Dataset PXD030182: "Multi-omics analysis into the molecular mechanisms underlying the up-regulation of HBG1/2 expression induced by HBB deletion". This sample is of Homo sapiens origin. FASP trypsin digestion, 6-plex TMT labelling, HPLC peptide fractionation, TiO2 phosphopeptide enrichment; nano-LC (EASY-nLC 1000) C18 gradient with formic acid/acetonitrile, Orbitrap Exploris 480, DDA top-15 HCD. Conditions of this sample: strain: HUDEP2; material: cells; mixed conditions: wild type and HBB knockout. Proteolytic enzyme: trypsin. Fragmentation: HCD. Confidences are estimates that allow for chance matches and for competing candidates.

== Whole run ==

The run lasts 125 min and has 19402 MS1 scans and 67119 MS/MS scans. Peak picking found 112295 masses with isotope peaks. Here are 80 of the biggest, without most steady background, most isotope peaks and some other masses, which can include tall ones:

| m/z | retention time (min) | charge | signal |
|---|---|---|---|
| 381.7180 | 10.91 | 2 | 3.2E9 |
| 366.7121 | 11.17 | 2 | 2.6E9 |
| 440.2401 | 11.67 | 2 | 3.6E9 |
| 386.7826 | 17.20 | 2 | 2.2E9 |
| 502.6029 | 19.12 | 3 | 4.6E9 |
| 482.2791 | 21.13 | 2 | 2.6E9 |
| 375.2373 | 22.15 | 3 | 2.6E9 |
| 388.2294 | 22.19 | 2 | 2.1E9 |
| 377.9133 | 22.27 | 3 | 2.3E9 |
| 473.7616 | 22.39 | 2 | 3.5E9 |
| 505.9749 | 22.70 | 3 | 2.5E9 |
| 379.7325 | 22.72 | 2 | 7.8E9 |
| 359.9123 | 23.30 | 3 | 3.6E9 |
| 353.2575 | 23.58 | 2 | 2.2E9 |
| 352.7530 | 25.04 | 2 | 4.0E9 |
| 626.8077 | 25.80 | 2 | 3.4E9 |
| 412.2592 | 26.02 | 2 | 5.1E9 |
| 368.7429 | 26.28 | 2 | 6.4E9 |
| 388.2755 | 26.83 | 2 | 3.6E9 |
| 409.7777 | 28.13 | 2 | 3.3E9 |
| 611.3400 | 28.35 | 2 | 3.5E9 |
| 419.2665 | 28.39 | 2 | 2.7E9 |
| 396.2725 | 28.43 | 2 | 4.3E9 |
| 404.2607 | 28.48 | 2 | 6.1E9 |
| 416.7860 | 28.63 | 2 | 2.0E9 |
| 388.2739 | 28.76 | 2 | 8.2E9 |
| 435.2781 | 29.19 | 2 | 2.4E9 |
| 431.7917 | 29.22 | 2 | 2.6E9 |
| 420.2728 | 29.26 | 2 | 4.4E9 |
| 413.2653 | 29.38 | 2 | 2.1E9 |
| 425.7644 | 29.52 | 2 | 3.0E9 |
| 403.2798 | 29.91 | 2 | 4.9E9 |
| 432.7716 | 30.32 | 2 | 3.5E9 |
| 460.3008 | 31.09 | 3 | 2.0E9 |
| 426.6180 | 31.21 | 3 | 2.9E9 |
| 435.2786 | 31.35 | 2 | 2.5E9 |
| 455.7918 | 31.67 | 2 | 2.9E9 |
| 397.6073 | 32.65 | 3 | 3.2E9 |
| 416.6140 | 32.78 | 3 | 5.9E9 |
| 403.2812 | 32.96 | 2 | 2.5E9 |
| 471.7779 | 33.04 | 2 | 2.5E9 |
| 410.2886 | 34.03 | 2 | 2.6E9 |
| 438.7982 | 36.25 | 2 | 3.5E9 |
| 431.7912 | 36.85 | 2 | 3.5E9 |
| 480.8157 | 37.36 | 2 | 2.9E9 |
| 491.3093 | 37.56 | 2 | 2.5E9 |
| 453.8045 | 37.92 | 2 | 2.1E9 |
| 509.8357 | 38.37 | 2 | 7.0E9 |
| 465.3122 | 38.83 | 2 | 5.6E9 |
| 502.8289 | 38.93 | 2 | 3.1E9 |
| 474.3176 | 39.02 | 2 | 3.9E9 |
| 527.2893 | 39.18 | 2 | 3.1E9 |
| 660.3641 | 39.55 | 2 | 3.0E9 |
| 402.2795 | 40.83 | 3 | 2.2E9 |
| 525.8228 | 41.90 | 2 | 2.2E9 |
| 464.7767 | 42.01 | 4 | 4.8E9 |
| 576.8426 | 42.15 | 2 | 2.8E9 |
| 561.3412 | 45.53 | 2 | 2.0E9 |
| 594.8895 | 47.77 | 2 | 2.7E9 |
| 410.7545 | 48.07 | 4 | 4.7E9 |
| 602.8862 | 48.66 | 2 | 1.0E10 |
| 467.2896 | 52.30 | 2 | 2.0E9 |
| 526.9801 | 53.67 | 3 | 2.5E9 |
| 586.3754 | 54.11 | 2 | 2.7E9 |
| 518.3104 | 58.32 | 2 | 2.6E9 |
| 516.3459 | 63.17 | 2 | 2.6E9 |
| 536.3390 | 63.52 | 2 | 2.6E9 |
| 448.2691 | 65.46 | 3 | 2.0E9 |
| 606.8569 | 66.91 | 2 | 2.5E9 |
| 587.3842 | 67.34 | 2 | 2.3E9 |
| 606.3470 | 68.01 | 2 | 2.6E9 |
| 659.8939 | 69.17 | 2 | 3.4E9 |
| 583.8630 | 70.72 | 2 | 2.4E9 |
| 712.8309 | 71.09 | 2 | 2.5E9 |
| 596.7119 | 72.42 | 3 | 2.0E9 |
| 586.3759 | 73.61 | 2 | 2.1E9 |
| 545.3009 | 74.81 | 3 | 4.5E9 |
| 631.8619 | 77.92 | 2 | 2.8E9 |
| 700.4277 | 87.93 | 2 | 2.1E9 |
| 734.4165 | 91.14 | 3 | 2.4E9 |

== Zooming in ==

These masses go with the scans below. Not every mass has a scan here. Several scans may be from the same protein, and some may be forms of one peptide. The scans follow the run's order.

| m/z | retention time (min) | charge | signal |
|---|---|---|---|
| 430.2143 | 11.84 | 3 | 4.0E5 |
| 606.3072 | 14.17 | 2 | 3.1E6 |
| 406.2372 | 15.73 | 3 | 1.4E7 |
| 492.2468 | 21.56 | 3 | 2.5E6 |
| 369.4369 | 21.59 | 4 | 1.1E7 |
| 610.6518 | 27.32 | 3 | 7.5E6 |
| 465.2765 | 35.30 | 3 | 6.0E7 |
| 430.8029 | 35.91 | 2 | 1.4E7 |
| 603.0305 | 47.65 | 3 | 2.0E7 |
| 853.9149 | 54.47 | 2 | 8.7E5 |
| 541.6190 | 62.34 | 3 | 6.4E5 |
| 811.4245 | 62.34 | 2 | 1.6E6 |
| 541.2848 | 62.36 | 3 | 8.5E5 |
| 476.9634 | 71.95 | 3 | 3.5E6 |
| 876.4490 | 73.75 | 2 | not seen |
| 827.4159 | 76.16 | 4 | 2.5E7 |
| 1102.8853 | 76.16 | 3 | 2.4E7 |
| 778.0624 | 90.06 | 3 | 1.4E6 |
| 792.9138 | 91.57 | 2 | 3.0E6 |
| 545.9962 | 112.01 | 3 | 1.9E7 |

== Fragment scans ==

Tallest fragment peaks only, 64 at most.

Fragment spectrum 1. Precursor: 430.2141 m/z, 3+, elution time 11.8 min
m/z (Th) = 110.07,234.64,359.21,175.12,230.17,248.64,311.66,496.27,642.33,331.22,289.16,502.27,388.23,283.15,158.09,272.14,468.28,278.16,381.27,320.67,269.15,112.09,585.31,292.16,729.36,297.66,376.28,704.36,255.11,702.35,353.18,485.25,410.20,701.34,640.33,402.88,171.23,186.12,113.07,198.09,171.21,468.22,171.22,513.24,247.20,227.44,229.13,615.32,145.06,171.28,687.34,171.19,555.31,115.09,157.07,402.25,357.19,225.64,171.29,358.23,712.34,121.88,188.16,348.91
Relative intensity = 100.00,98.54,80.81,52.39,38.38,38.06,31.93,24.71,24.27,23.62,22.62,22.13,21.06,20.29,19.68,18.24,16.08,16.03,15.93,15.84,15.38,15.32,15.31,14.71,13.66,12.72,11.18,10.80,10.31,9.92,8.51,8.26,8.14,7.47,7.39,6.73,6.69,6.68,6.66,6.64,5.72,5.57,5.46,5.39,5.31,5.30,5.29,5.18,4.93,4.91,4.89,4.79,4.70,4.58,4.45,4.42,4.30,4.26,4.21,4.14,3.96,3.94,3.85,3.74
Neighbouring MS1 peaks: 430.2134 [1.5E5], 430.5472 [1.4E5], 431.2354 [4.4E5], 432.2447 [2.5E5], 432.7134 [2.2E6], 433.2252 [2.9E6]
Peak annotations:
110.07	imm. H
359.21	b_1
175.12	y_1
230.17	cleaved tag
248.64	b_2(2+)
311.66	b_4-H2O(2+)
496.27	b_2
642.33	y_6-CH4SO
331.22	a_1
289.16	y_2
502.27	y_4
388.23	y_3
283.15	b_3-H2O(2+)
158.09	y_1-NH3
272.14	y_2-NH3
468.28	a_2
320.67	b_4(2+)
112.09	imm. R-NH3
585.31	y_5-CH4SO
292.16	b_3(2+)
729.36	y_7-CH4SO
485.25	y_4-NH3
640.33	b_4
145.06	int(SG)
555.31	a_3
Matches:
#1 (tmt)-EHSGM(ox)NVNR 99%
Source protein: RNA-binding protein 6 (RBM6, P78332)

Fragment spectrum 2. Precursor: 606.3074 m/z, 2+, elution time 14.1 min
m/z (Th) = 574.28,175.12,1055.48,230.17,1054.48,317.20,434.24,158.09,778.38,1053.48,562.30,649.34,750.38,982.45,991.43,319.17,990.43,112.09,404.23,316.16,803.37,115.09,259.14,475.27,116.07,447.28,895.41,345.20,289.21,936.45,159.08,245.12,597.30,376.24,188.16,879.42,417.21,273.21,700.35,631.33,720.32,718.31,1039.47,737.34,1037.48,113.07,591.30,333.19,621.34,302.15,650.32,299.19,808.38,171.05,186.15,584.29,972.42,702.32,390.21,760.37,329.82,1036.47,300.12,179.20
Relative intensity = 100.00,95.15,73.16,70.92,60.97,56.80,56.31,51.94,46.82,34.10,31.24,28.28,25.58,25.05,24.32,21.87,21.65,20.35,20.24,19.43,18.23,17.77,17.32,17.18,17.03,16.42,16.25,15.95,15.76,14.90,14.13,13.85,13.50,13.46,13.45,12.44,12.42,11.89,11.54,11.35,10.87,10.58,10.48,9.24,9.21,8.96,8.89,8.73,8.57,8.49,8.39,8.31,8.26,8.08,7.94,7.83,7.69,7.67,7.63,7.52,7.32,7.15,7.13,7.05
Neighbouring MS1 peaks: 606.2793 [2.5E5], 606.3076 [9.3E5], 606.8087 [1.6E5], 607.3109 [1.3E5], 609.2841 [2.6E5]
Peak annotations:
175.12	y_1
230.17	cleaved tag
317.20	b_1
434.24	y_4
158.09	y_1-NH3
778.38	b_6
562.30	b_4
649.34	b_5
750.38	a_6
112.09	imm. R-NH3
404.23	b_2
316.16	y_3-NH3
259.14	y_2-NH3
475.27	b_3
447.28	a_3
895.41	y_9
289.21	a_1
936.45	b_8
159.08	int(SA)
597.30	p-H2O(2+)
376.24	a_2
879.42	b_7
417.21	y_4-NH3
631.33	b_5-H2O
720.32	y_7-NH3
737.34	y_7
333.19	y_3
621.34	a_5
650.32	y_6
808.38	y_8
760.37	b_6-H2O
Matches:
#1 (tmt)-SSASSETGTR 99%
Source protein: Scaffold attachment factor B1 (SAFB, Q15424)

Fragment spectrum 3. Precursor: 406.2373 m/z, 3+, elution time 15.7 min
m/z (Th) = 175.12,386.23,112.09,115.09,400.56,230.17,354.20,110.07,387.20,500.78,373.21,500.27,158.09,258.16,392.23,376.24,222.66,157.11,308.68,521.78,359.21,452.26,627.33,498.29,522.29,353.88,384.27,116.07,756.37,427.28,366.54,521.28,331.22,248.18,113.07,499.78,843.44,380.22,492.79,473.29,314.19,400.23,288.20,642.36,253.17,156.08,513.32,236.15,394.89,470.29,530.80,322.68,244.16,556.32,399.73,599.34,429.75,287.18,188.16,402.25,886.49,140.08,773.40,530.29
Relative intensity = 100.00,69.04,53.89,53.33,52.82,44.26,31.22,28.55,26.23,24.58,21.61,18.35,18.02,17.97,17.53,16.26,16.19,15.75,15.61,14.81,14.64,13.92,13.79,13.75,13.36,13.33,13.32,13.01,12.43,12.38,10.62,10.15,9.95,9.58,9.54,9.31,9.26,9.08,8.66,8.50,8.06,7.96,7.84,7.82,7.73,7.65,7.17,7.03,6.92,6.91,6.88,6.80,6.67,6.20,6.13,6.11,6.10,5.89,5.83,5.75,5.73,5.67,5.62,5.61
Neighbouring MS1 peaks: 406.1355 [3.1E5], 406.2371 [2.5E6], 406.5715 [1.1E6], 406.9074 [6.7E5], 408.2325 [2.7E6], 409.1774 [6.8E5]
Peak annotations:
175.12	y_1
112.09	imm. R-NH3
400.56	p-NH3(3+)
230.17	cleaved tag
387.20	b_4(2+)
158.09	y_1-NH3
258.16	b_2(2+)
222.66	y_3(2+)
157.11	y_1-H2O
359.21	b_1
627.33	b_3-NH3
498.29	b_2-NH3
756.37	b_4-NH3
427.28	y_3-NH3
331.22	y_2
314.19	y_2-NH3
400.23	p-H2O(3+)
322.68	b_3(2+)
556.32	y_4-NH3
429.75	y_6(2+)
287.18	y_4(2+)
886.49	b_5
773.40	b_4
Matches:
#1 (tmt)-EREELRR 98%
Source protein: Scaffold attachment factor B1 (SAFB, Q15424) (or a close relative)

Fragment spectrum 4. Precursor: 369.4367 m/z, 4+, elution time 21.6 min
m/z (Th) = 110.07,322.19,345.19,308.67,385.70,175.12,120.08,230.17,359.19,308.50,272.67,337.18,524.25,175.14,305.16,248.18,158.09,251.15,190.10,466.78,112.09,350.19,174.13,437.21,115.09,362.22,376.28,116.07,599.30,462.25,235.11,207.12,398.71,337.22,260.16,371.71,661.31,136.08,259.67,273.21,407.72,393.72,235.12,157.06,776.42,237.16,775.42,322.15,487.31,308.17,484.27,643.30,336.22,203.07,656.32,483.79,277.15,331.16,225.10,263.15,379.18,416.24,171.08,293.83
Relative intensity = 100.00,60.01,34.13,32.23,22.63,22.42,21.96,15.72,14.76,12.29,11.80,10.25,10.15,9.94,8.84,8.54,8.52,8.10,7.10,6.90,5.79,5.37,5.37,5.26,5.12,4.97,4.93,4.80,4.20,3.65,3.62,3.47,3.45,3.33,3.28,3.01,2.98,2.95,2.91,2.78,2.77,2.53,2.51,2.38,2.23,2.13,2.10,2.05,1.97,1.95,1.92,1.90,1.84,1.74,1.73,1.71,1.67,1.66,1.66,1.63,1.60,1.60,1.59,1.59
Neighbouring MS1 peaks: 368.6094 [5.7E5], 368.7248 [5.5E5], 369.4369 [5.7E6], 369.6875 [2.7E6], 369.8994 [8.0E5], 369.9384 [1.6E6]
Peak annotations:
110.07	imm. H
322.19	y_2
345.19	b_1
308.67	b_3(2+)
175.12	y_1
120.08	imm. F
230.17	cleaved tag
359.19	b_4(2+)
524.25	y_4
305.16	y_2-NH3
158.09	y_1-NH3
251.15	b_2(2+)
112.09	imm. R-NH3
350.19	b_4-H2O(2+)
437.21	y_3
599.30	b_3-NH3
207.12	int(PH-CO)
398.71	b_5-H2O(2+)
661.31	y_5
407.72	b_5(2+)
235.12	int(PH)
322.15	y_5-H2O(2+)
484.27	b_2-NH3
643.30	y_5-H2O
203.07	int(SD)
331.16	y_5(2+)
225.10	int(HS)
Matches:
#1 (tmt)-DRDTPHSDFR 99%
Source protein: RNA-binding protein 6 (RBM6, P78332)

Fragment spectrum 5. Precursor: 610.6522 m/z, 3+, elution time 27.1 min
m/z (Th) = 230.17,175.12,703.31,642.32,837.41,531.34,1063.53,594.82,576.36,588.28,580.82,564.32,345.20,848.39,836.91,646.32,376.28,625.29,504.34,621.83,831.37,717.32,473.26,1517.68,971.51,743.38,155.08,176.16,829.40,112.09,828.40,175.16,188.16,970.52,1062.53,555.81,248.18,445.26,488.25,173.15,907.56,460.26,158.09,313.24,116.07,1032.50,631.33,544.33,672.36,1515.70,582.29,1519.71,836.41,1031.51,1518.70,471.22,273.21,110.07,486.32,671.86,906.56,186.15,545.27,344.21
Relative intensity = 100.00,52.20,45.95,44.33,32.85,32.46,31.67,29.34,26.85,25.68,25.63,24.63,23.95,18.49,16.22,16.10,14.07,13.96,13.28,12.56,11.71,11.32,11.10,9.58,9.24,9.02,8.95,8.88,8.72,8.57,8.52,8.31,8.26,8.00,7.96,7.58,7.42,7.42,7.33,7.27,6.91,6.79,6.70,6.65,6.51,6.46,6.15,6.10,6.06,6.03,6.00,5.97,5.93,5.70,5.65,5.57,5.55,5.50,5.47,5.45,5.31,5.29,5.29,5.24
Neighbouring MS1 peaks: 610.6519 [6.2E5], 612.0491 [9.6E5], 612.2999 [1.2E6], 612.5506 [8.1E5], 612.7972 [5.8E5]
Peak annotations:
230.17	cleaved tag
175.12	y_1
703.31	b_4
642.32	y_6
594.82	b_6(2+)
588.28	b_3
564.32	y_8(2+)
345.20	b_1
625.29	y_6-NH3
621.83	y_9(2+)
831.37	b_5
473.26	b_2
743.38	y_11(2+)
112.09	imm. R-NH3
555.81	y_8-NH3(2+)
445.26	a_2
488.25	y_4
158.09	y_1-NH3
672.36	b_8(2+) isotope
471.22	y_4-NH3
671.86	b_8(2+)
545.27	y_5
Matches:
#1 (tmt)-DQDDQK(tmt)PGPSER 99%
Source protein: Scaffold attachment factor B1 (SAFB, Q15424)

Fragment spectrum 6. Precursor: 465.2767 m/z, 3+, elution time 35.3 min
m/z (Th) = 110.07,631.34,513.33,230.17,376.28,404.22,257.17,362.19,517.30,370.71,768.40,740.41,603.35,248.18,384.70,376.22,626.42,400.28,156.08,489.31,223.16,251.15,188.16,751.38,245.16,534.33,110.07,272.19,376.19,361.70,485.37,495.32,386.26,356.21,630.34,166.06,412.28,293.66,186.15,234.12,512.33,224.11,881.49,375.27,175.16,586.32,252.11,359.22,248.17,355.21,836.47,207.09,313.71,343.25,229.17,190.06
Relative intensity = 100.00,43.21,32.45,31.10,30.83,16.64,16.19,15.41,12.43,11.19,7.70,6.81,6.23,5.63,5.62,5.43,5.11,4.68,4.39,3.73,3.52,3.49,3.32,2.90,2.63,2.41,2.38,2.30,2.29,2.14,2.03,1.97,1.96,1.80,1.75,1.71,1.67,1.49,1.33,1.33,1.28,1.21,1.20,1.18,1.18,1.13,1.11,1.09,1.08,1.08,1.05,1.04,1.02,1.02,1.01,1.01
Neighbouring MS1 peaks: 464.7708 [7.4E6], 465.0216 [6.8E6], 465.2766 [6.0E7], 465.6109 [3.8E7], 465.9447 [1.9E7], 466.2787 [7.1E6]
Peak annotations:
110.07	imm. H
631.34	b_3
513.33	y_2
230.17	cleaved tag
376.28	y_1
404.22	b_1
257.17	y_2(2+)
517.30	b_2
768.40	b_4
740.41	a_4
603.35	a_3
384.70	b_4(2+)
376.22	a_1
626.42	y_3
489.31	a_2
223.16	int(HL-CO)
251.15	int(HL)
751.38	b_4-NH3
376.19	b_4-NH3(2+)
495.32	y_2-H2O
224.11	int(NH-CO)
881.49	b_5
252.11	int(NH)
313.71	y_3(2+)
Matches:
#1 [+229.1629]-C[+71.0371]INHLHK[+229.1629] 90%
Source protein: Scaffold attachment factor B1 (SAFB, Q15424)

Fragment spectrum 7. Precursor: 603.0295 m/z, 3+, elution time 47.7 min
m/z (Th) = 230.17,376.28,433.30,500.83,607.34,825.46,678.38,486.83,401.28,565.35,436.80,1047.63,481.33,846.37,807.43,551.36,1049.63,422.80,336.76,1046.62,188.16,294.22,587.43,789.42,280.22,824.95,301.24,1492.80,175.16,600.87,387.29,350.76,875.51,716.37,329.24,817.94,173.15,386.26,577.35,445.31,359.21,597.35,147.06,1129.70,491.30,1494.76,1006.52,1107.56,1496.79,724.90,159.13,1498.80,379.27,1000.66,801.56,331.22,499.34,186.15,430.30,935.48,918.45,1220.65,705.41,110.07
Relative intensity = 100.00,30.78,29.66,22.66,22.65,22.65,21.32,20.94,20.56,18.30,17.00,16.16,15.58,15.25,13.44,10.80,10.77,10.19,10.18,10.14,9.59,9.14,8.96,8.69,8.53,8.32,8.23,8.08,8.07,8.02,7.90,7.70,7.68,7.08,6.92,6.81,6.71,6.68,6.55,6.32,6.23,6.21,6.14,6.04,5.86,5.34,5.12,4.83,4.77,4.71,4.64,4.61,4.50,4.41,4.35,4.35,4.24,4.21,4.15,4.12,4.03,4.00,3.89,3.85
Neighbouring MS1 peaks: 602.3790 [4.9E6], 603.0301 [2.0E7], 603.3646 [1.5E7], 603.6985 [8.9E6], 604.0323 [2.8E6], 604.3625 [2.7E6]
Peak annotations:
230.17	cleaved tag
376.28	y_1
433.30	y_2
500.83	b_5(2+)
607.34	y_3
678.38	y_4
401.28	b_3(2+)
565.35	b_6(2+)
436.80	b_4(2+)
807.43	y_5
294.22	b_1(2+)
587.43	b_1
789.42	y_5-H2O
600.87	b_7(2+)
350.76	b_2(2+)
597.35	p-NH3(3+)
1129.70	b_6
1006.52	y_7
1107.56	y_8
1000.66	b_5
801.56	b_3
935.48	y_6
918.45	y_6-NH3
1220.65	y_9
Matches:
#1 [+229.1629]-K[+229.1629]LTAQEAC[+71.0371]GK[+229.1629] 90%
Source protein: Chromodomain Y-like protein (CDYL, Q9Y232)

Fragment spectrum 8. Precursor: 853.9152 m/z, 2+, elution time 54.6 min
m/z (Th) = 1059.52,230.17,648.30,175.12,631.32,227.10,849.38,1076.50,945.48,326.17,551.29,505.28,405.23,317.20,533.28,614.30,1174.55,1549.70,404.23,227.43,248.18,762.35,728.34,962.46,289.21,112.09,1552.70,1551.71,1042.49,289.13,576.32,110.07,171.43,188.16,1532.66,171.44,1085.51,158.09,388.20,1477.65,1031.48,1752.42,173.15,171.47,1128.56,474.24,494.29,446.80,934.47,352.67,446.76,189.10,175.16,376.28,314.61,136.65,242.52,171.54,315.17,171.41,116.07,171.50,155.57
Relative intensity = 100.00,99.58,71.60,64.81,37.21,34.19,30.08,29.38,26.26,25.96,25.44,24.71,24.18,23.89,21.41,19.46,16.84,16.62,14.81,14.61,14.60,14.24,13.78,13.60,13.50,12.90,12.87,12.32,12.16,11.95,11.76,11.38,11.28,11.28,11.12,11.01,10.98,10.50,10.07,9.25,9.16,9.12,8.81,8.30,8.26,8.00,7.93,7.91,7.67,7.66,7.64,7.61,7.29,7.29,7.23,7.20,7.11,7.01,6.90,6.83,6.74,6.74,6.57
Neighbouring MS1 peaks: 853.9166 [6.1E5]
Peak annotations:
1059.52	y_9
230.17	cleaved tag
648.30	b_4
175.12	y_1
631.32	y_5
227.10	int(PE)
849.38	b_6
1076.50	b_8
945.48	y_8
326.17	int(PEV)
505.28	a_3
405.23	y_3
317.20	b_1
533.28	b_3
614.30	y_5-NH3
1174.55	y_10
404.23	b_2
762.35	b_5
728.34	y_6-NH3
962.46	b_7
289.21	a_1
112.09	imm. R-NH3
1042.49	y_9-NH3
289.13	y_2-NH3
158.09	y_1-NH3
388.20	y_3-NH3
934.47	a_7
315.17	int(NSL)
Matches:
#1 (tmt)-SSEN(deam)NSLNPEVMR 99%
Source protein: Chromodomain Y-like protein (CDYL, Q9Y232)

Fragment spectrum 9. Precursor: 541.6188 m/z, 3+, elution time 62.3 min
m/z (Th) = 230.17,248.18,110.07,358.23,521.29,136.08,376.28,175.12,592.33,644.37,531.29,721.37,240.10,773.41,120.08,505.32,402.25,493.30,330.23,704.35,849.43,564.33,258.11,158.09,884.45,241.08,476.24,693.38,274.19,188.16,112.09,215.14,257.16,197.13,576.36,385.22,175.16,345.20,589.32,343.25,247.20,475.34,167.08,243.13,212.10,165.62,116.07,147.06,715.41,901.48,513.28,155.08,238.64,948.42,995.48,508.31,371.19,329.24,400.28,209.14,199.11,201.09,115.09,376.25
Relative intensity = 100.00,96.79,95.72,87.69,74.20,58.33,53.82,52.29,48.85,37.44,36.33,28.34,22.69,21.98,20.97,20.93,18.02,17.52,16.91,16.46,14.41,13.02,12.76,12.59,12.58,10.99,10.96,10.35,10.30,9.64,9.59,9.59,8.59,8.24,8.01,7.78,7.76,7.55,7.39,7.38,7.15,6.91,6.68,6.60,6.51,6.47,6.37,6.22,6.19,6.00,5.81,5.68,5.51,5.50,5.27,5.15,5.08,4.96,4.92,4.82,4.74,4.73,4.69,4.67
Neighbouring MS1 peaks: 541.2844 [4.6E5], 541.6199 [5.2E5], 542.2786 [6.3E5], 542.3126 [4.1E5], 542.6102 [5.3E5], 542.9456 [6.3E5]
Peak annotations:
230.17	cleaved tag
358.23	b_1
521.29	b_2
136.08	imm. Y
175.12	y_1
592.33	b_3
644.37	y_5
531.29	y_4
721.37	b_4
240.10	int(EQ-H2O)
773.41	y_6
402.25	y_3
493.30	a_2
330.23	a_1
704.35	b_4-NH3
849.43	b_5
564.33	a_3
258.11	int(EQ)
158.09	y_1-NH3
884.45	y_7-NH3
693.38	a_4
274.19	y_2
112.09	imm. R-NH3
215.14	int(EL-CO)
257.16	y_2-NH3
385.22	y_3-NH3
243.13	int(EL)
901.48	y_7
513.28	y_4-H2O
371.19	int(QEL)
201.09	int(AE)
Matches:
#1 (tmt)-QYAEQELEQVR isolated at M+1 99%
Source protein: Stromal interaction molecule 2 (STIM2, Q9P246)

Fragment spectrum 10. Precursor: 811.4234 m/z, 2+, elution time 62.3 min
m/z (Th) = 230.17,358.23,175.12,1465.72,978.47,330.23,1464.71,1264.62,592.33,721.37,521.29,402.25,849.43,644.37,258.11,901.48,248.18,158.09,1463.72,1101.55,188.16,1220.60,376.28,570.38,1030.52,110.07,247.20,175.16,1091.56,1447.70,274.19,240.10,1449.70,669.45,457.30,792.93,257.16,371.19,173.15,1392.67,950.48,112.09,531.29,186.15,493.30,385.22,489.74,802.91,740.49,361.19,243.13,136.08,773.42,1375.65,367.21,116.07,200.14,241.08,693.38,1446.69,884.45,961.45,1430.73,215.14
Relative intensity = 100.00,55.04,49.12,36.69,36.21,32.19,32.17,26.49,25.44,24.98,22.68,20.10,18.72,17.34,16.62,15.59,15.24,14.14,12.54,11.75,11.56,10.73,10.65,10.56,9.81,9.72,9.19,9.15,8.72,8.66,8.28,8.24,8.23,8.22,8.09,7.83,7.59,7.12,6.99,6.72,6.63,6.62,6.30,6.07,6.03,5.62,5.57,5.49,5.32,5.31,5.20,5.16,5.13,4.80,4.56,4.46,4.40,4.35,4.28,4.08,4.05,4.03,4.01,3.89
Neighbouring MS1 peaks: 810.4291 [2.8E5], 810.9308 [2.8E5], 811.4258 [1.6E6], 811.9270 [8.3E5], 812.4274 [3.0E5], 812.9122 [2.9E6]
Peak annotations:
230.17	cleaved tag
358.23	b_1
175.12	y_1
978.47	b_6
330.23	a_1
1264.62	y_10
592.33	b_3
721.37	b_4
521.29	b_2
402.25	y_3
849.43	b_5
644.37	y_5
258.11	int(EQ)
901.48	y_7
158.09	y_1-NH3
1101.55	y_9
1220.60	b_8
1030.52	y_8
1091.56	b_7
274.19	y_2
240.10	int(EQ-H2O)
257.16	y_2-NH3
371.19	int(QEL)
950.48	a_6
112.09	imm. R-NH3
531.29	y_4
493.30	a_2
385.22	y_3-NH3
802.91	p-NH3(2+)
243.13	int(EL)
136.08	imm. Y
773.42	y_6
693.38	a_4
884.45	y_7-NH3
961.45	b_6-NH3
215.14	int(EL-CO)
Matches:
#1 (tmt)-QYAEQELEQVR 99%
Source protein: Stromal interaction molecule 2 (STIM2, Q9P246)

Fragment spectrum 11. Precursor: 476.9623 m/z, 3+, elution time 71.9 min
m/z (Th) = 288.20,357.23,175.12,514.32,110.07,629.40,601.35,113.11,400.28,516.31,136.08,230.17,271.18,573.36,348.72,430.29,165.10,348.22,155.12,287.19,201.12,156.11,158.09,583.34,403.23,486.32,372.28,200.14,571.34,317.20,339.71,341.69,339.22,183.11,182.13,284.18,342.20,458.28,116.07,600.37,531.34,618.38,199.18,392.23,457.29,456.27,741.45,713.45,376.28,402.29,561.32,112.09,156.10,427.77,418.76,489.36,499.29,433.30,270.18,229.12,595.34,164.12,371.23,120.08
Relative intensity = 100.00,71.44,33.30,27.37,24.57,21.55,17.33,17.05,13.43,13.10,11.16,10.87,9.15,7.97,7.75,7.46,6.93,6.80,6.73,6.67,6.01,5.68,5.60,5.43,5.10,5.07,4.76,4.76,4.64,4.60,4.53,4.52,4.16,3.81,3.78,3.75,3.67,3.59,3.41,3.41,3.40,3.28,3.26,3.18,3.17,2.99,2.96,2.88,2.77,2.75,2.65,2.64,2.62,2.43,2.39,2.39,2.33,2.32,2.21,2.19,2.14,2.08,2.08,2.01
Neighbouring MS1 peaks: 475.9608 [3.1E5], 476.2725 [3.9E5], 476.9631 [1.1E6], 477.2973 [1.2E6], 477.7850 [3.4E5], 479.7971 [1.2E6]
Peak annotations:
288.20	y_2
175.12	y_1
516.31	y_4
230.17	cleaved tag
271.18	y_2-NH3
430.29	b_2
158.09	y_1-NH3
403.23	y_3
571.34	b_8(2+)
342.20	int(IDL)
457.29	b_6(2+)
402.29	a_2
112.09	imm. R-NH3
499.29	y_4-NH3
Matches:
#1 (tmt)-LSDLRVIDLR 95%
Source protein: Scaffold attachment factor B1 (SAFB, Q15424)

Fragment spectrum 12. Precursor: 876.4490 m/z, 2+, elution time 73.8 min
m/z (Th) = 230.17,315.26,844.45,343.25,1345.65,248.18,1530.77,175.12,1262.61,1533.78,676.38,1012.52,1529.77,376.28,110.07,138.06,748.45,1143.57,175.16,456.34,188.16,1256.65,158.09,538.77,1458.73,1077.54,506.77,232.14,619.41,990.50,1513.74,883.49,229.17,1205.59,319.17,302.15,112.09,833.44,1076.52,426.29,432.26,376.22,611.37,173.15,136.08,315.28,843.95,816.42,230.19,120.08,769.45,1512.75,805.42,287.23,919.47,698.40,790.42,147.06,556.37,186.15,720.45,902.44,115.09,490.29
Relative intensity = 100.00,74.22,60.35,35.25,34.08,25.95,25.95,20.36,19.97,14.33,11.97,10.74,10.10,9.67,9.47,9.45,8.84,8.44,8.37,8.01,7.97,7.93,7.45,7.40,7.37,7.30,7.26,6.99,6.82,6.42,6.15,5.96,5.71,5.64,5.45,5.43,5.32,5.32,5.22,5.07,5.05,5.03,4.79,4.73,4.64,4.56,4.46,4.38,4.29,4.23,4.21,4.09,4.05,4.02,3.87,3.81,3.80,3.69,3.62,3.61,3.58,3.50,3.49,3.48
Peak annotations:
230.17	cleaved tag
315.26	a_1
844.45	p-CH4SO(2+)
343.25	b_1
1345.65	y_14-CH4SO
175.12	y_1
1262.61	y_13
676.38	y_6
1012.52	b_9-CH4SO
1143.57	b_10-CH4SO
1256.65	b_11-CH4SO
158.09	y_1-NH3
1077.54	y_10
232.14	y_2
990.50	y_9
883.49	b_8-CH4SO
1205.59	y_12
319.17	y_3
302.15	y_3-NH3
112.09	imm. R-NH3
833.44	b_7
1076.52	b_9
426.29	b_2-CH4SO
432.26	y_4
611.37	b_5-CH4SO
769.45	b_7-CH4SO
805.42	y_7
919.47	y_8
698.40	b_6-CH4SO
902.44	y_8-NH3
490.29	b_2
Matches:
#1 (tmt)-IM(ox)GGASANEMLLSGR 90%
Source protein: Chromodomain Y-like protein (CDYL, Q9Y232)

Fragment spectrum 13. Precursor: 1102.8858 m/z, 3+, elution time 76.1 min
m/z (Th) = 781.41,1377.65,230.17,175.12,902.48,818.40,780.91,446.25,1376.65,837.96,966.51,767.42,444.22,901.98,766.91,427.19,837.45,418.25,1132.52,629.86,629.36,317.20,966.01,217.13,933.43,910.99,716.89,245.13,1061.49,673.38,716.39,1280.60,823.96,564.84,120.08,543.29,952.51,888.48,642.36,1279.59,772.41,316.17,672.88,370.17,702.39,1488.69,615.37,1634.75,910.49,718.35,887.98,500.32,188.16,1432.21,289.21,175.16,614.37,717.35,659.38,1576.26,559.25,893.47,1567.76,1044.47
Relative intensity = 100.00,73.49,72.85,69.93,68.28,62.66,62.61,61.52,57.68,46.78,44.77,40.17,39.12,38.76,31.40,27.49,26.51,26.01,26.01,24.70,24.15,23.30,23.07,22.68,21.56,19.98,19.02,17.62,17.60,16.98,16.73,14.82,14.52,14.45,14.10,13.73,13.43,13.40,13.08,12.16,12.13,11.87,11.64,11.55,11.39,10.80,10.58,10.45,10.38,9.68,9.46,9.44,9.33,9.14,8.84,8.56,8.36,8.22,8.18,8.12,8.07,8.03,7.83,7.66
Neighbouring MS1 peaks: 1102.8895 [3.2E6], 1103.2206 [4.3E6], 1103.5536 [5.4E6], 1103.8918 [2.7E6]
Peak annotations:
781.41	b_10(2+) isotope
1377.65	y_13 isotope
230.17	cleaved tag
175.12	y_1
902.48	b_12(2+) isotope
818.40	y_8
780.91	b_10(2+)
446.25	b_2
1376.65	y_13
837.96	b_11(2+) isotope
966.51	b_13(2+) isotope
444.22	y_4
901.98	b_12(2+)
427.19	y_4-NH3
837.45	b_11(2+)
418.25	a_2
1132.52	y_11
629.86	b_7(2+) isotope
629.36	b_7(2+)
317.20	b_1
966.01	b_13(2+)
217.13	int(PF-CO)
933.43	y_9
716.89	b_9(2+) isotope
245.13	int(PF)
1061.49	y_10
673.38	b_8(2+) isotope
716.39	b_9(2+)
1280.60	y_12 isotope
564.84	b_6(2+)
120.08	imm. F
543.29	b_3
642.36	b_4
1279.59	y_12
316.17	int(PFA)
672.88	b_8(2+)
370.17	y_3-NH3
500.32	b_5(2+)
1432.21	b_22(2+)
289.21	a_1
614.37	a_4
717.35	y_7
559.25	int(PFAQD)
893.47	b_12-NH3(2+)
1044.47	y_10-NH3
Matches:
#1 (tmt)-SEPVK(tmt)EESSELEQPFAQDTSSVGPDR 99%
Source protein: Scaffold attachment factor B1 (SAFB, Q15424) (or a close relative)

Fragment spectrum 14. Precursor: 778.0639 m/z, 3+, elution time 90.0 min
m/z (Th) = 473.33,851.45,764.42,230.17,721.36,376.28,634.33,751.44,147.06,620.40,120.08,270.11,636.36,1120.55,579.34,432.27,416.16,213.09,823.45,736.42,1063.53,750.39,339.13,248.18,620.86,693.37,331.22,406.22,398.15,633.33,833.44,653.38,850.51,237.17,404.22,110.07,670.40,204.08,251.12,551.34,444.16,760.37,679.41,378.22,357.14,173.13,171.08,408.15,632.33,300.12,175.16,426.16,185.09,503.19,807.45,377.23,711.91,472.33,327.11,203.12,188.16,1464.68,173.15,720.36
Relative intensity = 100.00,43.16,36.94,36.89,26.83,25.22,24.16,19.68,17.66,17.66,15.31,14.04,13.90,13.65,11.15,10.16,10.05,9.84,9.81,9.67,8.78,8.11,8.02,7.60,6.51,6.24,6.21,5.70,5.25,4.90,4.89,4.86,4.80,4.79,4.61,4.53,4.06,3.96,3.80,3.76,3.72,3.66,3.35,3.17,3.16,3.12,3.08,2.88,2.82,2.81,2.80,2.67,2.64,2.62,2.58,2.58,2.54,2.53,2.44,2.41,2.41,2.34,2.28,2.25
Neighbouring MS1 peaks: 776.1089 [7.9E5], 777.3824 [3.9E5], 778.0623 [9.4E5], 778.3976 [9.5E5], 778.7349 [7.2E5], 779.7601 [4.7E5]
Peak annotations:
473.33	y_2
851.45	b_6
764.42	b_5
230.17	cleaved tag
376.28	y_1
751.44	y_4
620.40	y_3
120.08	imm. F
270.11	int(PDG)
636.36	b_4
1120.55	b_9
579.34	b_3
432.27	b_2
213.09	int(PD)
823.45	a_6
736.42	a_5
1063.53	b_8
331.22	b_1
833.44	b_6-H2O
850.51	y_5
237.17	y_2(2+)
551.34	a_3
444.16	int(PDGC[+71.0371])
357.14	int(SPDG)
300.12	int(SPD)
185.09	int(SP)
1464.68	b_12-H2O
Matches:
#1 [+229.1629]-TTFGQSPDGC[+71.0371]STVMFPK[+229.1629] 90%
Source protein: Chromodomain Y-like protein (CDYL, Q9Y232)

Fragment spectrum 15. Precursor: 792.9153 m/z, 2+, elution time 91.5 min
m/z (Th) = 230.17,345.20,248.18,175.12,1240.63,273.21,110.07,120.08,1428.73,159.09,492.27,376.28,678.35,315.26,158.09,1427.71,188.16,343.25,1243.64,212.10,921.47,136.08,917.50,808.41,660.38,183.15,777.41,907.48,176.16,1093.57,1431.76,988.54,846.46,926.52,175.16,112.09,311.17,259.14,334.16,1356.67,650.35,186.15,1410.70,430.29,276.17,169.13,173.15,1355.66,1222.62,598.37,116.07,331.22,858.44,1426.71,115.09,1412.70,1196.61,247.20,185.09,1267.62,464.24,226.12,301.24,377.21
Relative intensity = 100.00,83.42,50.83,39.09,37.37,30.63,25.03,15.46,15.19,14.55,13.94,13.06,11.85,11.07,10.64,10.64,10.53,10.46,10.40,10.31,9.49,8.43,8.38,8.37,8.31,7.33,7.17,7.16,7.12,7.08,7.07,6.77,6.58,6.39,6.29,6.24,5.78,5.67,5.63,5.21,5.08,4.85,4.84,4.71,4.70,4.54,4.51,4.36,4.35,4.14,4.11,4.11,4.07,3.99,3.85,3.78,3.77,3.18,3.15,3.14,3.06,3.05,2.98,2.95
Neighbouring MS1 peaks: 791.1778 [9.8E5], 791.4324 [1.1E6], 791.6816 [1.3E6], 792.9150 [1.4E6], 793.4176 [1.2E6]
Peak annotations:
230.17	cleaved tag
345.20	b_1
175.12	y_1
1240.63	y_11
120.08	imm. F
159.09	imm. W
492.27	b_2
678.35	b_3
158.09	y_1-NH3
921.47	b_6
808.41	y_8
777.41	b_4
907.48	y_9
1093.57	y_10
112.09	imm. R-NH3
259.14	y_2-NH3
650.35	a_3
1410.70	b_11
276.17	y_2
1222.62	y_11-H2O
464.24	y_4
377.21	y_3
Matches:
#1 (tmt)-N(deam)FWVSGLSSTTR 99%
Source protein: Scaffold attachment factor B1 (SAFB, Q15424)

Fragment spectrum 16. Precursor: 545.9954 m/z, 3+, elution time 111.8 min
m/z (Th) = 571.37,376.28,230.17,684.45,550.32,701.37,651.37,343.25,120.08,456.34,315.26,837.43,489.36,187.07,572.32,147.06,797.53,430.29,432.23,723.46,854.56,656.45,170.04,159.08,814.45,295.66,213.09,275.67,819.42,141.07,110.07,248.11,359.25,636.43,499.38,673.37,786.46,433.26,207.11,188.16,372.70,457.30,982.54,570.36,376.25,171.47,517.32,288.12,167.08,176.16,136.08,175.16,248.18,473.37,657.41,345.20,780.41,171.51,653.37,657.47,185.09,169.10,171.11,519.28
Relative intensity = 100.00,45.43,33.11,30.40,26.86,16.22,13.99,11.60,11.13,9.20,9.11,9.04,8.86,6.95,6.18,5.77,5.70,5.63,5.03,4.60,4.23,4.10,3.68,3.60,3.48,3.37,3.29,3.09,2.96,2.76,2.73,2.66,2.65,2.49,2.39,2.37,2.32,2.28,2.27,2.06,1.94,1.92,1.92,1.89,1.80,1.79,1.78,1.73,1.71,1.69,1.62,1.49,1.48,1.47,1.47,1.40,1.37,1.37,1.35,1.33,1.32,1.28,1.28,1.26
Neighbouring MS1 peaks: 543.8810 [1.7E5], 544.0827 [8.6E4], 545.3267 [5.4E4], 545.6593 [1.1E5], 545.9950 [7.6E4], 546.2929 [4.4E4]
Peak annotations:
571.37	b_3
376.28	y_1
230.17	cleaved tag
684.45	b_4
550.32	y_2
651.37	y_3
343.25	b_1
456.34	b_2
315.26	a_1
837.43	y_5
187.07	int(GE)
797.53	b_5
854.56	b_6
656.45	a_4
159.08	int(GE-CO)
275.67	y_2(2+)
819.42	y_5-H2O
359.25	y_1-NH3
288.12	int(GET)
780.41	y_4
171.11	int(LG)
Matches:
#1 [+229.1629]-ILDILGETC[+71.0371]K[+229.1629] isolated at M+2 90%
Source protein: Scaffold attachment factor B1 (SAFB, Q15424) (or a close relative)

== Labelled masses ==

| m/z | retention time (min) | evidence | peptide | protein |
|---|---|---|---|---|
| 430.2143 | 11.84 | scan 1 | (tmt)-EHSGM(ox)NVNR | RBM6 |
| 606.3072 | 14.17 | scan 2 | (tmt)-SSASSETGTR | SAFB |
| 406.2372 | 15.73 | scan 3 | (tmt)-EREELRR | SAFB (or a close relative) |
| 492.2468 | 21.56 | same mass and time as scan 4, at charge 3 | (tmt)-DRDTPHSDFR | RBM6 |
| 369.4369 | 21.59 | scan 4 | (tmt)-DRDTPHSDFR | RBM6 |
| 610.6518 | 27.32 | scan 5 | (tmt)-DQDDQK(tmt)PGPSER | SAFB |
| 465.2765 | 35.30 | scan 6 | [+229.1629]-C[+71.0371]INHLHK[+229.1629] | SAFB |
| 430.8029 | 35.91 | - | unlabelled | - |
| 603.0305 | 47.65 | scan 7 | [+229.1629]-K[+229.1629]LTAQEAC[+71.0371]GK[+229.1629] | CDYL |
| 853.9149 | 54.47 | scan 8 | (tmt)-SSEN(deam)NSLNPEVMR | CDYL |
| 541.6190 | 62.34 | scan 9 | (tmt)-QYAEQELEQVR isolated at M+1 | STIM2 |
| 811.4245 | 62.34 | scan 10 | (tmt)-QYAEQELEQVR | STIM2 |
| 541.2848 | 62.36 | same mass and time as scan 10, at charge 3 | (tmt)-QYAEQELEQVR | STIM2 |
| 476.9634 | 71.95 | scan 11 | (tmt)-LSDLRVIDLR | SAFB |
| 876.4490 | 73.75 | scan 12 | (tmt)-IM(ox)GGASANEMLLSGR | CDYL |
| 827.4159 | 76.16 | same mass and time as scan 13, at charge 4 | (tmt)-SEPVK(tmt)EESSELEQPFAQDTSSVGPDR | SAFB (or a close relative) |
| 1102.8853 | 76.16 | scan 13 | (tmt)-SEPVK(tmt)EESSELEQPFAQDTSSVGPDR | SAFB (or a close relative) |
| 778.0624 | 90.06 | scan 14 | [+229.1629]-TTFGQSPDGC[+71.0371]STVMFPK[+229.1629] | CDYL |
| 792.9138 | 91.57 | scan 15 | (tmt)-N(deam)FWVSGLSSTTR | SAFB |
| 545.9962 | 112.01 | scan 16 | [+229.1629]-ILDILGETC[+71.0371]K[+229.1629] isolated at M+2 | SAFB (or a close relative) |

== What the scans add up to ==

- Scans 1 and 4: 2 peptides of RNA-binding protein 6 (RBM6, P78332). These scans cover residues 249-258 and 304-312 of its 1123 residues.
- Scans 2, 3, 5, 6, 11, 13, 15 and 16: 8 peptides of Scaffold attachment factor B1 (SAFB, Q15424). These scans cover residues 20-29, 31-40, 217-252, 407-418, 463-469, 538-549 and 690-696 of its 915 residues. 3 of the peptides could also come from a close relative.
- Scans 7, 8, 12 and 14: 4 peptides of Chromodomain Y-like protein (CDYL, Q9Y232). These scans cover residues 361-373 and 476-517 of its 598 residues.